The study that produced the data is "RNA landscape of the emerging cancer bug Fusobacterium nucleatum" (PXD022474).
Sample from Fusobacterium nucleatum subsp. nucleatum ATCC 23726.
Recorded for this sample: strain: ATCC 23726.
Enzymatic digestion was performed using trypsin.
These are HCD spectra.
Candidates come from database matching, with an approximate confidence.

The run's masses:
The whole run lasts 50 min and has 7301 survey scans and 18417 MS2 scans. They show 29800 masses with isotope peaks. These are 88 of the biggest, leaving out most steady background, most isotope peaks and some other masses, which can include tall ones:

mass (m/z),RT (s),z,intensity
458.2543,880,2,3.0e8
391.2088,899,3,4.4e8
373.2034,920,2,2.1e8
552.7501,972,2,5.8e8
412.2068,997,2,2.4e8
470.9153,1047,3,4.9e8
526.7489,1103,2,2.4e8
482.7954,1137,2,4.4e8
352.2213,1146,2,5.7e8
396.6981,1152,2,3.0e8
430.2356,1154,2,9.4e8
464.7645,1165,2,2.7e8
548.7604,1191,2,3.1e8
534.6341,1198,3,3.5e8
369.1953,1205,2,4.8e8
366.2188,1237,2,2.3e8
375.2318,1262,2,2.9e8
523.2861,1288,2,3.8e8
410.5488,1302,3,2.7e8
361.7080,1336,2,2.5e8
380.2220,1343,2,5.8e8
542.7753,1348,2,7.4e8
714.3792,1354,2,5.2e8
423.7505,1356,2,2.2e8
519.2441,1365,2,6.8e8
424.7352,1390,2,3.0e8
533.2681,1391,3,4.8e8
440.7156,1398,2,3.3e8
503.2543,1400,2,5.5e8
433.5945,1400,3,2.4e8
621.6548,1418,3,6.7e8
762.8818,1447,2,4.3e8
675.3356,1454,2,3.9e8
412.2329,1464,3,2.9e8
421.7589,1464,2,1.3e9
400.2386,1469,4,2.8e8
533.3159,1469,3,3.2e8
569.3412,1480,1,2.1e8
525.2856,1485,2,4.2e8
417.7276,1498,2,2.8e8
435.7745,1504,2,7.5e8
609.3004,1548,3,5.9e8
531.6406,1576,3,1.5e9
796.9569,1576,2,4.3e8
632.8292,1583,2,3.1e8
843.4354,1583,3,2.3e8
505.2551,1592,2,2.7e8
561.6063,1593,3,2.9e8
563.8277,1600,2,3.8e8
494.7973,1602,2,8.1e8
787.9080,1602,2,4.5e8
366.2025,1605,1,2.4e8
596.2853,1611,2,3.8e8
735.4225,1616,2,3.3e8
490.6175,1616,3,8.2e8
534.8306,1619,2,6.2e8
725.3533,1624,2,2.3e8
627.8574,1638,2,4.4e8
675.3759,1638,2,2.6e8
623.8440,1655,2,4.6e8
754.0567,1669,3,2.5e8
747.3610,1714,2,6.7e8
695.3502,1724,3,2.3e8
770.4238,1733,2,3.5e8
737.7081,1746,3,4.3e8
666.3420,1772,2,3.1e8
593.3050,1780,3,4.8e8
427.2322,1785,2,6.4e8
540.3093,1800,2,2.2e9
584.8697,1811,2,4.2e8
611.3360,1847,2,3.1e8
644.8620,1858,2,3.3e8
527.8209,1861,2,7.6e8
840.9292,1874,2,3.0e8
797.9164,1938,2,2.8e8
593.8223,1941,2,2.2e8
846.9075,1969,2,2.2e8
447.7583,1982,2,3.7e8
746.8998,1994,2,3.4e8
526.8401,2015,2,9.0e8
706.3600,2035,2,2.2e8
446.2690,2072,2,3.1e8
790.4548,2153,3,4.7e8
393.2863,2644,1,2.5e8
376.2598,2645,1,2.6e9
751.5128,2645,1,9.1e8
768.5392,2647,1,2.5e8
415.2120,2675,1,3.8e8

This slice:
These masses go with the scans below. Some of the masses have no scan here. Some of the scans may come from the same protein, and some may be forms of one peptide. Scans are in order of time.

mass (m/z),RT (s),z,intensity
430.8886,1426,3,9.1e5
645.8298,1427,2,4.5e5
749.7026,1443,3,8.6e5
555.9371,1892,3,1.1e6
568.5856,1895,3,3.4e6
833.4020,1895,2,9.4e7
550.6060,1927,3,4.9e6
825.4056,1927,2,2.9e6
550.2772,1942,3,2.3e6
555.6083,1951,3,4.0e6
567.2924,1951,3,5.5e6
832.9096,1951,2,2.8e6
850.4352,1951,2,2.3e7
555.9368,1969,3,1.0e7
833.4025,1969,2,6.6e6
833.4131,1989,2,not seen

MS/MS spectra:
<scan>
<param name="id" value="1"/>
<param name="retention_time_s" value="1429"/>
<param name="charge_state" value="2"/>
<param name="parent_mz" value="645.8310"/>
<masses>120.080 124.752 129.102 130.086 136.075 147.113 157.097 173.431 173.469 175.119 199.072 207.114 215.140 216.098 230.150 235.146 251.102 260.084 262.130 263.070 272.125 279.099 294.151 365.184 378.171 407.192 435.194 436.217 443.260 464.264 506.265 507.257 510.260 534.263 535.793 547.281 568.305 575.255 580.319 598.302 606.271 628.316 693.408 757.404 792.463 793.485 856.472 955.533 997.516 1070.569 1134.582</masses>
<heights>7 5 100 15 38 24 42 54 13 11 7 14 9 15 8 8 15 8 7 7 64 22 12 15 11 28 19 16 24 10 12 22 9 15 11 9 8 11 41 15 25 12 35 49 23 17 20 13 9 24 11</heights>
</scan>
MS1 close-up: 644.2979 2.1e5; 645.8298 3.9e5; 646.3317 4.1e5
Candidate peptides:
- GVDYVIHAAAM[Oxidation]K 99%
From: UDP-N-acetylglucosamine 4,6-dehydratase (pseB, D5RFG3)
Interpreted peaks:
m/z 129.102: a2
m/z 130.086: y1-NH3
m/z 136.075: Imm-Y
m/z 147.113: y1
m/z 157.097: b2
m/z 230.150: y2-CH4SO
m/z 251.102: internal-DY-CO
m/z 272.125: b3
m/z 279.099: internal-DY
m/z 294.151: y2
m/z 365.184: y3
m/z 407.192: a4
m/z 435.194: b4
m/z 436.217: y4
m/z 443.260: y5-CH4SO
m/z 506.265: a5
m/z 507.257: y5
m/z 534.263: b5
m/z 580.319: y6-CH4SO
m/z 693.408: y7-CH4SO
m/z 757.404: y7
m/z 856.472: y8
m/z 955.533: y9-CH4SO
m/z 997.516: b10
m/z 1070.569: y10-CH4SO
m/z 1134.582: y10

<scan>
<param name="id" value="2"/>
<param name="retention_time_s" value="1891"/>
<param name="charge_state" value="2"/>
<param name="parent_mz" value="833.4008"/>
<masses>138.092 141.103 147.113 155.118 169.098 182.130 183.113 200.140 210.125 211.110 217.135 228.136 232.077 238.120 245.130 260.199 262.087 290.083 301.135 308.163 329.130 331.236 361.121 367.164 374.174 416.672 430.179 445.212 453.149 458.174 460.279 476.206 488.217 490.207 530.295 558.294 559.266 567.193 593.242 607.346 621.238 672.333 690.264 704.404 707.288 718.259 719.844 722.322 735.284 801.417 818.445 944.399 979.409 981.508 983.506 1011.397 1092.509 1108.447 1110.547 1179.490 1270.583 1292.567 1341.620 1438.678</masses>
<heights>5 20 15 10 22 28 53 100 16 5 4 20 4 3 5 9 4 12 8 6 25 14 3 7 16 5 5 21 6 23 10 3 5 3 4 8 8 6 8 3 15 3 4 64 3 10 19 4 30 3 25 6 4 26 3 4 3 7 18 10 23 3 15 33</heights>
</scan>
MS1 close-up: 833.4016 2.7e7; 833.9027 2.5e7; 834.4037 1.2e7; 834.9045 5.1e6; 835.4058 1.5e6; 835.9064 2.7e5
Candidate peptides:
- QVPAC[Carbamidomethyl]EYNPFEAIK 99%
From: UDP-N-acetylglucosamine 4,6-dehydratase (pseB, D5RFG3)
Interpreted peaks:
m/z 141.103: internal-PA-CO
m/z 147.113: y1
m/z 169.098: internal-PA
m/z 200.140: a2
m/z 210.125: b2-H2O
m/z 211.110: b2-NH3
m/z 217.135: internal-PF-CO
m/z 228.136: b2
m/z 232.077: internal-AC[Carbamidomethyl]
m/z 245.130: internal-PF
m/z 260.199: y2
m/z 262.087: internal-C[Carbamidomethyl]E-CO
m/z 290.083: internal-C[Carbamidomethyl]E
m/z 308.163: b3-NH3
m/z 329.130: internal-PAC[Carbamidomethyl]
m/z 331.236: y3
m/z 361.121: internal-AC[Carbamidomethyl]E
m/z 374.174: internal-PFE
m/z 445.212: internal-PFEA
m/z 453.149: internal-C[Carbamidomethyl]EY
m/z 458.174: internal-PAC[Carbamidomethyl]E
m/z 460.279: y4
m/z 488.217: internal-NPFE
m/z 558.294: internal-PFEAI
m/z 567.193: internal-C[Carbamidomethyl]EYN
m/z 607.346: y5
m/z 621.238: internal-PAC[Carbamidomethyl]EY
m/z 704.404: y6
m/z 719.844: y12++
m/z 735.284: internal-PAC[Carbamidomethyl]EYN
m/z 801.417: y7-NH3
m/z 818.445: y7
m/z 944.399: b8-H2O
m/z 981.508: y8
m/z 1110.547: y9
m/z 1270.583: y10
m/z 1341.620: y11
m/z 1438.678: y12

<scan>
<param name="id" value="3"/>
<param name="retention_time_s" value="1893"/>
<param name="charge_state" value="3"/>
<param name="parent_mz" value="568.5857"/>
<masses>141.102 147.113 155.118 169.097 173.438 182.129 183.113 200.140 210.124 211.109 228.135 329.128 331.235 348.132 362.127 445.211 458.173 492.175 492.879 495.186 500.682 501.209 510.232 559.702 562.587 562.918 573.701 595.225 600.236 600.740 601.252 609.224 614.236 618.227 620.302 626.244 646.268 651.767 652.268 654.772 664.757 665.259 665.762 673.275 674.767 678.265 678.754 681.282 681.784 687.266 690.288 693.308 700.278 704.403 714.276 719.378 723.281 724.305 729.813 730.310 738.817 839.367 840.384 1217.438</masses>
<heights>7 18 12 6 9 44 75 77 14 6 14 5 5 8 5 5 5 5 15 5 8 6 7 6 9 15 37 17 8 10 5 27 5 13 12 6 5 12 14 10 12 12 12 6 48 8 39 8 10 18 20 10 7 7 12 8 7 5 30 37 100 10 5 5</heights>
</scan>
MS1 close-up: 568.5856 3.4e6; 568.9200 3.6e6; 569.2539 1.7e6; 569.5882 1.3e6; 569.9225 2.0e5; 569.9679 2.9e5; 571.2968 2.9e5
Candidate peptides:
- QVPAC[Carbamidomethyl]EYNPFEAIK, carrying a calcium ion in place of two protons (+37.947 Da) at an undetermined site 40%
- something else 60%
From: UDP-N-acetylglucosamine 4,6-dehydratase (pseB, D5RFG3), if the peptide is right
Interpreted peaks:
m/z 147.113: y1
m/z 200.140: a2
m/z 210.124: b2-H2O
m/z 211.109: b2-NH3
m/z 228.135: b2
m/z 329.128: internal-PAC[Carbamidomethyl]
m/z 331.235: y3
m/z 445.211: internal-PFEA
m/z 492.879: y12+++
m/z 562.587: precursor-H2O+++
m/z 562.918: precursor-NH3+++
m/z 654.772: y10++
m/z 681.282: y11-H2O++
m/z 681.784: y11-H2O++ isotope
m/z 690.288: y11++
m/z 704.403: y6
m/z 729.813: y12-H2O++
m/z 730.310: y12-NH3++
m/z 738.817: y12++

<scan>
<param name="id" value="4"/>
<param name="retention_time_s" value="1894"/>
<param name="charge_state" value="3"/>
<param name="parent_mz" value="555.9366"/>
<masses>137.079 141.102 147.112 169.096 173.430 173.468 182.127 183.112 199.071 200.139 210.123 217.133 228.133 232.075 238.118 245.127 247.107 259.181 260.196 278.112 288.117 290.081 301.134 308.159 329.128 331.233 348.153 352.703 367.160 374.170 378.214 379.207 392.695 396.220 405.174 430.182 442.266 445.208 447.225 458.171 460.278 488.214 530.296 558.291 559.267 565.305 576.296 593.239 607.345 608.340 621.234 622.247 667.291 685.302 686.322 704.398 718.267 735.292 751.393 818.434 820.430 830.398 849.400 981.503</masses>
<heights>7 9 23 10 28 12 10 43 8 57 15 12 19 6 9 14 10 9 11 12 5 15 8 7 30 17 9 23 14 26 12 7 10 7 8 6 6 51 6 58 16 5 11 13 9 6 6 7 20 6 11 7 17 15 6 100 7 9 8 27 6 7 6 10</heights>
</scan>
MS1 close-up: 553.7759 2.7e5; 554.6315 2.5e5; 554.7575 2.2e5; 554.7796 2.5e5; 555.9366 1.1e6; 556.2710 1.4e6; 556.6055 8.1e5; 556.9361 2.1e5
The same neutral mass as scan 2, at another charge and at about the same time. The peaks in common include scan 2's y1, y2, y3, y4, y5, y6, y7 and y8.
Candidate peptides:
- QVPAC[Carbamidomethyl]EYNPFEAIK 99%
From: UDP-N-acetylglucosamine 4,6-dehydratase (pseB, D5RFG3)
Interpreted peaks:
m/z 141.102: internal-PA-CO
m/z 147.112: y1
m/z 169.096: internal-PA
m/z 200.139: a2
m/z 210.123: b2-H2O
m/z 217.133: internal-PF-CO
m/z 228.133: b2
m/z 232.075: internal-AC[Carbamidomethyl]
m/z 245.127: internal-PF
m/z 260.196: y2
m/z 278.112: internal-YN
m/z 290.081: internal-C[Carbamidomethyl]E
m/z 308.159: b3-NH3
m/z 329.128: internal-PAC[Carbamidomethyl]
m/z 331.233: y3
m/z 348.153: internal-FEA
m/z 352.703: y6++
m/z 374.170: internal-PFE
m/z 378.214: b4-H2O
m/z 396.220: b4
m/z 442.266: y4-H2O
m/z 445.208: internal-PFEA
m/z 458.171: internal-PAC[Carbamidomethyl]E
m/z 460.278: y4
m/z 488.214: internal-NPFE
m/z 558.291: internal-PFEAI
m/z 607.345: y5
m/z 621.234: internal-PAC[Carbamidomethyl]EY
m/z 667.291: b6-H2O
m/z 685.302: b6
m/z 704.398: y6
m/z 818.434: y7
m/z 981.503: y8

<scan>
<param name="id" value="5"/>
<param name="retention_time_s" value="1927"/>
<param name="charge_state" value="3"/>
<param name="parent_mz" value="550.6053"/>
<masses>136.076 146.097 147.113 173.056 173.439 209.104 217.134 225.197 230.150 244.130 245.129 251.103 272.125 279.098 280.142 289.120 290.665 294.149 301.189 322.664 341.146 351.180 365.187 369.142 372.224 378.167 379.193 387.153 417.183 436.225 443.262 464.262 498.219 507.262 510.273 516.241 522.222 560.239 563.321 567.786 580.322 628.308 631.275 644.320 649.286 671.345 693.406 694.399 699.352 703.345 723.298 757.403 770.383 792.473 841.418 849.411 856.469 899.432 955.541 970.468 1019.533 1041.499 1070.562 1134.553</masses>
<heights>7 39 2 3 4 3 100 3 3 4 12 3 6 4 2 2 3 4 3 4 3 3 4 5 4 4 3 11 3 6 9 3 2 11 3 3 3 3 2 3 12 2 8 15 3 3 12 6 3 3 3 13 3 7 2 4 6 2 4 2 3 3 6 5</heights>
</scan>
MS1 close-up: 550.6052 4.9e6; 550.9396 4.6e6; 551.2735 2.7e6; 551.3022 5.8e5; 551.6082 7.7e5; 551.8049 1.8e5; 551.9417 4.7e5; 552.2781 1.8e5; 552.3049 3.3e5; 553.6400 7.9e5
Compared with scan 1, the neutral mass is about 359.15 Da heavier. The peaks in common include scan 1's y1, y2, y3, y4, y5, y7 and y8. Moved by the same mass: scan 1's b3 to 631.275 (b6 here).
Candidate peptides:
- [Delta:H(2)C(2)]-AFDGVDYVIHAAAM[Oxidation]K 85%
- something else 15%
From: UDP-N-acetylglucosamine 4,6-dehydratase (pseB, D5RFG3) (or a close relative)
Interpreted peaks:
m/z 136.076: Imm-Y
m/z 147.113: y1
m/z 173.056: internal-DG
m/z 209.104: internal-HA
m/z 217.134: a2
m/z 230.150: y2-CH4SO
m/z 245.129: b2
m/z 251.103: internal-DY-CO
m/z 272.125: internal-DGV
m/z 279.098: internal-DY
m/z 280.142: internal-HAA
m/z 290.665: y6-CH4SO++
m/z 294.149: y2
m/z 301.189: y3-CH4SO
m/z 322.664: y6++
m/z 351.180: internal-HAAA
m/z 365.187: y3
m/z 372.224: y4-CH4SO
m/z 378.167: internal-VDY
m/z 387.153: internal-DGVD
m/z 417.183: b4
m/z 436.225: y4
m/z 443.262: y5-CH4SO
m/z 507.262: y5
m/z 510.273: y9++
m/z 567.786: y10++
m/z 580.322: y6-CH4SO
m/z 631.275: b6
m/z 644.320: y6
m/z 671.345: y13-CH4SO++
m/z 693.406: y7-CH4SO
m/z 703.345: y13++
m/z 757.403: y7
m/z 792.473: y8-CH4SO
m/z 856.469: y8
m/z 955.541: y9-CH4SO
m/z 1019.533: y9
m/z 1070.562: y10-CH4SO

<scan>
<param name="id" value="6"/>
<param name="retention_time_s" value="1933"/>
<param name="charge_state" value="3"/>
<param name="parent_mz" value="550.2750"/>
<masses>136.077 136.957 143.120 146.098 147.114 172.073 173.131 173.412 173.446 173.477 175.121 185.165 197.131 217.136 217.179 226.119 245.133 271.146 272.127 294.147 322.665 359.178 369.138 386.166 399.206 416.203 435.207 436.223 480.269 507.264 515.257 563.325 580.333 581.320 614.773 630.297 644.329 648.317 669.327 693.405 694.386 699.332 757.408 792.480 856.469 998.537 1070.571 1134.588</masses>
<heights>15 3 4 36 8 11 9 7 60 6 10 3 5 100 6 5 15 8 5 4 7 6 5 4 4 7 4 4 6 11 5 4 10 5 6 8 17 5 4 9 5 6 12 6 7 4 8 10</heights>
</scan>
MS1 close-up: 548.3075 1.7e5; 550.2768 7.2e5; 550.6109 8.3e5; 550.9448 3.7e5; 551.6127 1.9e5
Relative to scan 1, the neutral mass is about 358.16 Da heavier. Recurring here: that scan's y1, y2, y4, y5, y7, y8 and y10. Shifted by that mass: scan 1's b2 to 515.257 (b5 here).
Candidate peptides:
- [Delta:H(2)C(2)]-AFNGVDYVIHAAAM[Oxidation]K 90%
From: UDP-N-acetylglucosamine 4,6-dehydratase (pseB, D5RFG3)
Interpreted peaks:
m/z 136.077: Imm-Y
m/z 147.114: y1
m/z 172.073: internal-NG
m/z 217.136: a2
m/z 245.133: b2
m/z 272.127: internal-GVD
m/z 294.147: y2
m/z 322.665: y6++
m/z 359.178: b3
m/z 416.203: b4
m/z 436.223: y4
m/z 507.264: y5
m/z 515.257: b5
m/z 630.297: b6
m/z 644.329: y6
m/z 669.327: b13-H2O++
m/z 693.405: y7-CH4SO
m/z 757.408: y7
m/z 792.480: y8-CH4SO
m/z 856.469: y8
m/z 1070.571: y10-CH4SO
m/z 1134.588: y10

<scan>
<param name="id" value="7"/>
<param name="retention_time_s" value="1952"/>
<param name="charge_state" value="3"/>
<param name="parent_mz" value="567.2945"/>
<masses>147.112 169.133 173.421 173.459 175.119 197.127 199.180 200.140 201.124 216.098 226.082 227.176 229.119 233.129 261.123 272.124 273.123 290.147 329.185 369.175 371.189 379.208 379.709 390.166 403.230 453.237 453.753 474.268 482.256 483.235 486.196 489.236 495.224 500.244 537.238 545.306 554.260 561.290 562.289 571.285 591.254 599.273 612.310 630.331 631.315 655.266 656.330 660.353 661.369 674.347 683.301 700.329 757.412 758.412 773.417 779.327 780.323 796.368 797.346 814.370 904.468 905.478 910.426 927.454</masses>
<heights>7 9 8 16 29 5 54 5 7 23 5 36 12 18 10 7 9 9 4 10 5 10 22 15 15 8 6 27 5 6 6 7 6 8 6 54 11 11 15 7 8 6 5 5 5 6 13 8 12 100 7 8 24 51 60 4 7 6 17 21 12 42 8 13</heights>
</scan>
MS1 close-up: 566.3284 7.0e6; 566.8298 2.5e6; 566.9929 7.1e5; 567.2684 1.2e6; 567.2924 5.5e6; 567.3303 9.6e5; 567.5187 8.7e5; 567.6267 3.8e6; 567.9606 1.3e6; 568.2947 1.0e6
Candidate peptides:
- TNINGAENIVEAAIDR 99%
From: UDP-N-acetylglucosamine 4,6-dehydratase (pseB, D5RFG3)
Interpreted peaks:
m/z 175.119: y1
m/z 201.124: internal-VE-CO
m/z 216.098: b2
m/z 229.119: internal-VE
m/z 272.124: internal-EAA
m/z 273.123: y2-NH3
m/z 290.147: y2
m/z 329.185: b3
m/z 403.230: y3
m/z 474.268: y4
m/z 500.244: b5
m/z 545.306: y5
m/z 554.260: b6-NH3
m/z 561.290: precursor-H2O+++
m/z 571.285: b6
m/z 674.347: y6
m/z 683.301: b7-NH3
m/z 700.329: b7
m/z 773.417: y7
m/z 797.346: b8-NH3
m/z 814.370: b8
m/z 910.426: b9-NH3
m/z 927.454: b9

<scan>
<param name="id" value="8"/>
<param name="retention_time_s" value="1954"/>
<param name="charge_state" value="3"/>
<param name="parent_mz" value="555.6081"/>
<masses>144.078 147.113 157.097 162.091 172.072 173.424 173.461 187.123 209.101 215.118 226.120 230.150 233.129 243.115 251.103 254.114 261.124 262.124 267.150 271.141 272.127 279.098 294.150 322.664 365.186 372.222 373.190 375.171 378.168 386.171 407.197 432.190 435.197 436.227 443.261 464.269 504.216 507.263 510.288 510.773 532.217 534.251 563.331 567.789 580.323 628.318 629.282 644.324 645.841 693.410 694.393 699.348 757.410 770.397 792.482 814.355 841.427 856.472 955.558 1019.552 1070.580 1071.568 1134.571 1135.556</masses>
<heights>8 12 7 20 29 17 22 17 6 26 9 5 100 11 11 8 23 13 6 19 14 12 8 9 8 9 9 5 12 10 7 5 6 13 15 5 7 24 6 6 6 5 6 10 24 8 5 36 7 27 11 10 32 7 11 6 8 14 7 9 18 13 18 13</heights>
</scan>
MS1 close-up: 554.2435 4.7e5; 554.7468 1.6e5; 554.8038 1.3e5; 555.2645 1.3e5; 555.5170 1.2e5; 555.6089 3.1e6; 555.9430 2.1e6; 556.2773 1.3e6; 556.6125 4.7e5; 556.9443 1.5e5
Against scan 6, the neutral mass is about 16.00 Da heavier. Recurring here: scan 6's y2, y4, y5, y6, y6++, y7, y8 and y10. Moved by the same mass: that scan's b2 to 261.124, b3 to 375.171.
Candidate peptides:
- [Acetyl]-AFNGVDYVIHAAAM[Oxidation]K 85%
- something else 15%
From: UDP-N-acetylglucosamine 4,6-dehydratase (pseB, D5RFG3)
Interpreted peaks:
m/z 147.113: y1
m/z 230.150: y2-CH4SO
m/z 233.129: a2
m/z 243.115: b2-H2O
m/z 261.124: b2
m/z 271.141: internal-NGV
m/z 272.127: internal-GVD
m/z 294.150: y2
m/z 322.664: y6++
m/z 365.186: y3
m/z 375.171: b3
m/z 378.168: internal-VDY
m/z 386.171: internal-NGVD
m/z 432.190: b4
m/z 436.227: y4
m/z 443.261: y5-CH4SO
m/z 507.263: y5
m/z 567.789: y10++
m/z 580.323: y6-CH4SO
m/z 644.324: y6
m/z 645.841: y12++
m/z 693.410: y7-CH4SO
m/z 757.410: y7
m/z 792.482: y8-CH4SO
m/z 856.472: y8
m/z 1019.552: y9
m/z 1134.571: y10

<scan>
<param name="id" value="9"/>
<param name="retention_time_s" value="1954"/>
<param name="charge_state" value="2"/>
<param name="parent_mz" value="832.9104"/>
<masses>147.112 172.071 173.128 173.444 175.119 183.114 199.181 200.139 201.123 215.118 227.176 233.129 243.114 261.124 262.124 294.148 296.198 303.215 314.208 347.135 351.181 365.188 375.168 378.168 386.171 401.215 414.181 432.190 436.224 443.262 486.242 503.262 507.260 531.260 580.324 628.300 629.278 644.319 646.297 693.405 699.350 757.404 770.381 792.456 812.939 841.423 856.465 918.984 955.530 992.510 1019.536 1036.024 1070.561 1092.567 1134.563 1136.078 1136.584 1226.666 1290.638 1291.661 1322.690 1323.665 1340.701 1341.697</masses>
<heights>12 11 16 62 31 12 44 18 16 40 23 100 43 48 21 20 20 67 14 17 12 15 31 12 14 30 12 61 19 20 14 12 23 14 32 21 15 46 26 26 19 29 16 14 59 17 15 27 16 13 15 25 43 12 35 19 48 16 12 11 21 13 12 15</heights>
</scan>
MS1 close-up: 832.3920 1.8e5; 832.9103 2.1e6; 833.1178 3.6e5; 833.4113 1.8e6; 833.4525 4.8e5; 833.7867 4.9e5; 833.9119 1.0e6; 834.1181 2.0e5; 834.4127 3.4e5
Same neutral mass as scan 8, in a different charge state and at about the same time. Shared peaks include scan 8's y3, y4, y5, y6, y7, y8, y9 and y10.
Candidate peptides:
- [Acetyl]-AFNGVDYVIHAAAM[Oxidation]K 90%
From: UDP-N-acetylglucosamine 4,6-dehydratase (pseB, D5RFG3)
Interpreted peaks:
m/z 147.112: y1
m/z 233.129: a2
m/z 243.114: b2-H2O
m/z 261.124: b2
m/z 294.148: y2
m/z 351.181: internal-HAAA
m/z 365.188: y3
m/z 375.168: b3
m/z 378.168: internal-VDY
m/z 386.171: internal-NGVD
m/z 414.181: b4-H2O
m/z 432.190: b4
m/z 436.224: y4
m/z 443.262: y5-CH4SO
m/z 503.262: a5
m/z 507.260: y5
m/z 531.260: b5
m/z 580.324: y6-CH4SO
m/z 644.319: y6
m/z 693.405: y7-CH4SO
m/z 757.404: y7
m/z 856.465: y8
m/z 1019.536: y9
m/z 1070.561: y10-CH4SO
m/z 1134.563: y10
m/z 1340.701: y13-CH4SO
m/z 1341.697: y13-CH4SO isotope

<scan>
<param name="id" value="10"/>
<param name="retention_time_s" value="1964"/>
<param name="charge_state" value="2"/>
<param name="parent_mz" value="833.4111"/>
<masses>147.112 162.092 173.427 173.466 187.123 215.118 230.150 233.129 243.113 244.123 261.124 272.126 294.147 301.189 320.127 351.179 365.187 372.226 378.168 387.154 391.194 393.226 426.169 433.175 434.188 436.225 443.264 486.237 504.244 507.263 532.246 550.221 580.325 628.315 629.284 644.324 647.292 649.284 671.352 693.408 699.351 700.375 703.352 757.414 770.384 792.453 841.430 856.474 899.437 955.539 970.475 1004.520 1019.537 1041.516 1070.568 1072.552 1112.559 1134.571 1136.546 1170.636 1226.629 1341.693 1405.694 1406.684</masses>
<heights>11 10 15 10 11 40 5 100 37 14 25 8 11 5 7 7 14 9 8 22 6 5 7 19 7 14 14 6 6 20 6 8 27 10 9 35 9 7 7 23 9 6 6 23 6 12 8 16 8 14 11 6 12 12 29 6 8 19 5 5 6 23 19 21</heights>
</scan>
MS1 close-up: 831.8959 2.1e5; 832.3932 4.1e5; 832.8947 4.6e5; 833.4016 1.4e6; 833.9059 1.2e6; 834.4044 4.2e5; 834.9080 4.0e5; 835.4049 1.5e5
Relative to scan 9, the neutral mass is about 1.00 Da heavier. Recurring here: scan 9's y3, y4, y5, y6, y7, y8, y9 and y10.
Candidate peptides:
- [Carbamyl]-AFNGVDYVIHAAAM[Oxidation]K 85%
- something else 15%
From: UDP-N-acetylglucosamine 4,6-dehydratase (pseB, D5RFG3)
Interpreted peaks:
m/z 147.112: y1
m/z 230.150: y2-CH4SO
m/z 272.126: internal-GVD
m/z 294.147: y2
m/z 301.189: y3-CH4SO
m/z 351.179: internal-HAAA
m/z 365.187: y3
m/z 372.226: y4-CH4SO
m/z 378.168: internal-VDY
m/z 393.226: internal-IHAA
m/z 433.175: b4
m/z 436.225: y4
m/z 443.264: y5-CH4SO
m/z 507.263: y5
m/z 532.246: b5
m/z 580.325: y6-CH4SO
m/z 644.324: y6
m/z 693.408: y7-CH4SO
m/z 757.414: y7
m/z 856.474: y8
m/z 955.539: y9-CH4SO
m/z 1019.537: y9
m/z 1070.568: y10-CH4SO
m/z 1134.571: y10

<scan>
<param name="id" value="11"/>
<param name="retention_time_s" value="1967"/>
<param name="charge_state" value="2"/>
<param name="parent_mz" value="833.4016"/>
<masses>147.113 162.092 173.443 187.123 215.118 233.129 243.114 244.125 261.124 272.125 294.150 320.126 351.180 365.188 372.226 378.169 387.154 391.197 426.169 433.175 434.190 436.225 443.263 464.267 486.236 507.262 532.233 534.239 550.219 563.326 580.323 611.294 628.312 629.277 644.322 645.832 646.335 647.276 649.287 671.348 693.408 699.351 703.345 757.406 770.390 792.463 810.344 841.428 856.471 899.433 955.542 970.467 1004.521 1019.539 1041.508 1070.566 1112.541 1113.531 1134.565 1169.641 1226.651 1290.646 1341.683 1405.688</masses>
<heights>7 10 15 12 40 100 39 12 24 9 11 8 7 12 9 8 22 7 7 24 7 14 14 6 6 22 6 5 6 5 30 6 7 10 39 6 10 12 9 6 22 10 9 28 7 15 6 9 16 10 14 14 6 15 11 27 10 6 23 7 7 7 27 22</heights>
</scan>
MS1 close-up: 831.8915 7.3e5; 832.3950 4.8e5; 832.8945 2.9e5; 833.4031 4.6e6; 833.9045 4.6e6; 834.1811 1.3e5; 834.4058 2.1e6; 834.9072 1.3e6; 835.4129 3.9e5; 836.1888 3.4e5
Against scan 5, the neutral mass is about 15.99 Da heavier. The peaks in common include that scan's y3, y4, y5, y6, y7, y8, y9 and y13++. Moved by the same mass: scan 5's b2 to 261.124, b4 to 433.175, b6 to 647.276.
Candidate peptides:
- [Acetyl]-AFDGVDYVIHAAAM[Oxidation]K 85%
- something else 15%
From: UDP-N-acetylglucosamine 4,6-dehydratase (pseB, D5RFG3) (or a close relative)
Interpreted peaks:
m/z 147.113: y1
m/z 233.129: a2
m/z 243.114: b2-H2O
m/z 261.124: b2
m/z 272.125: internal-DGV
m/z 294.150: y2
m/z 320.126: internal-FDG
m/z 351.180: internal-HAAA
m/z 365.188: y3
m/z 372.226: y4-CH4SO
m/z 378.169: internal-VDY
m/z 387.154: internal-DGVD
m/z 433.175: b4
m/z 436.225: y4
m/z 443.263: y5-CH4SO
m/z 507.262: y5
m/z 580.323: y6-CH4SO
m/z 644.322: y6
m/z 645.832: y12++
m/z 647.276: b6
m/z 671.348: y13-CH4SO++
m/z 693.408: y7-CH4SO
m/z 703.345: y13++
m/z 757.406: y7
m/z 810.344: b7
m/z 856.471: y8
m/z 955.542: y9-CH4SO
m/z 1019.539: y9
m/z 1070.566: y10-CH4SO
m/z 1134.565: y10
m/z 1169.641: y11-CH4SO
m/z 1226.651: y12-CH4SO
m/z 1290.646: y12
m/z 1341.683: y13-CH4SO
m/z 1405.688: y13

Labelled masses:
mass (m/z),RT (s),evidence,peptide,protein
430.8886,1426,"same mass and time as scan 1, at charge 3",GVDYVIHAAAM[Oxidation]K,pseB
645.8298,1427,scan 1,GVDYVIHAAAM[Oxidation]K,pseB
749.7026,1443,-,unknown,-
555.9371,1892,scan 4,QVPAC[Carbamidomethyl]EYNPFEAIK,pseB
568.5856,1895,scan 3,QVPAC[Carbamidomethyl]EYNPFEAIK with a calcium ion in place of two protons (+37.947 Da); the site is not settled (only a guess),"pseB, if the peptide is right"
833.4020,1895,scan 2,QVPAC[Carbamidomethyl]EYNPFEAIK,pseB
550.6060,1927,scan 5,[Delta:H(2)C(2)]-AFDGVDYVIHAAAM[Oxidation]K,pseB (or a close relative)
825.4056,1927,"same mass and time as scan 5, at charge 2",[Delta:H(2)C(2)]-AFDGVDYVIHAAAM[Oxidation]K,pseB (or a close relative)
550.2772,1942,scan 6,[Delta:H(2)C(2)]-AFNGVDYVIHAAAM[Oxidation]K,pseB
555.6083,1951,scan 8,[Acetyl]-AFNGVDYVIHAAAM[Oxidation]K,pseB
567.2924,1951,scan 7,TNINGAENIVEAAIDR,pseB
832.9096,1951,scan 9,[Acetyl]-AFNGVDYVIHAAAM[Oxidation]K,pseB
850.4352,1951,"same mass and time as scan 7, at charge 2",TNINGAENIVEAAIDR,pseB
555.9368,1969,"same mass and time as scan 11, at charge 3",[Acetyl]-AFDGVDYVIHAAAM[Oxidation]K,pseB (or a close relative)
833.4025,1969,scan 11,[Acetyl]-AFDGVDYVIHAAAM[Oxidation]K,pseB (or a close relative)
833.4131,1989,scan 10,[Carbamyl]-AFNGVDYVIHAAAM[Oxidation]K,pseB

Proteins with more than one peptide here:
- Scans 1, 2, 4, 5, 6, 7, 8, 9, 10 and 11: 5 peptides of UDP-N-acetylglucosamine 4,6-dehydratase (pseB, D5RFG3). These scans cover residues 78-122 of its 336 residues. 1 of the peptides could also come from a close relative. Scan 3 may belong here too.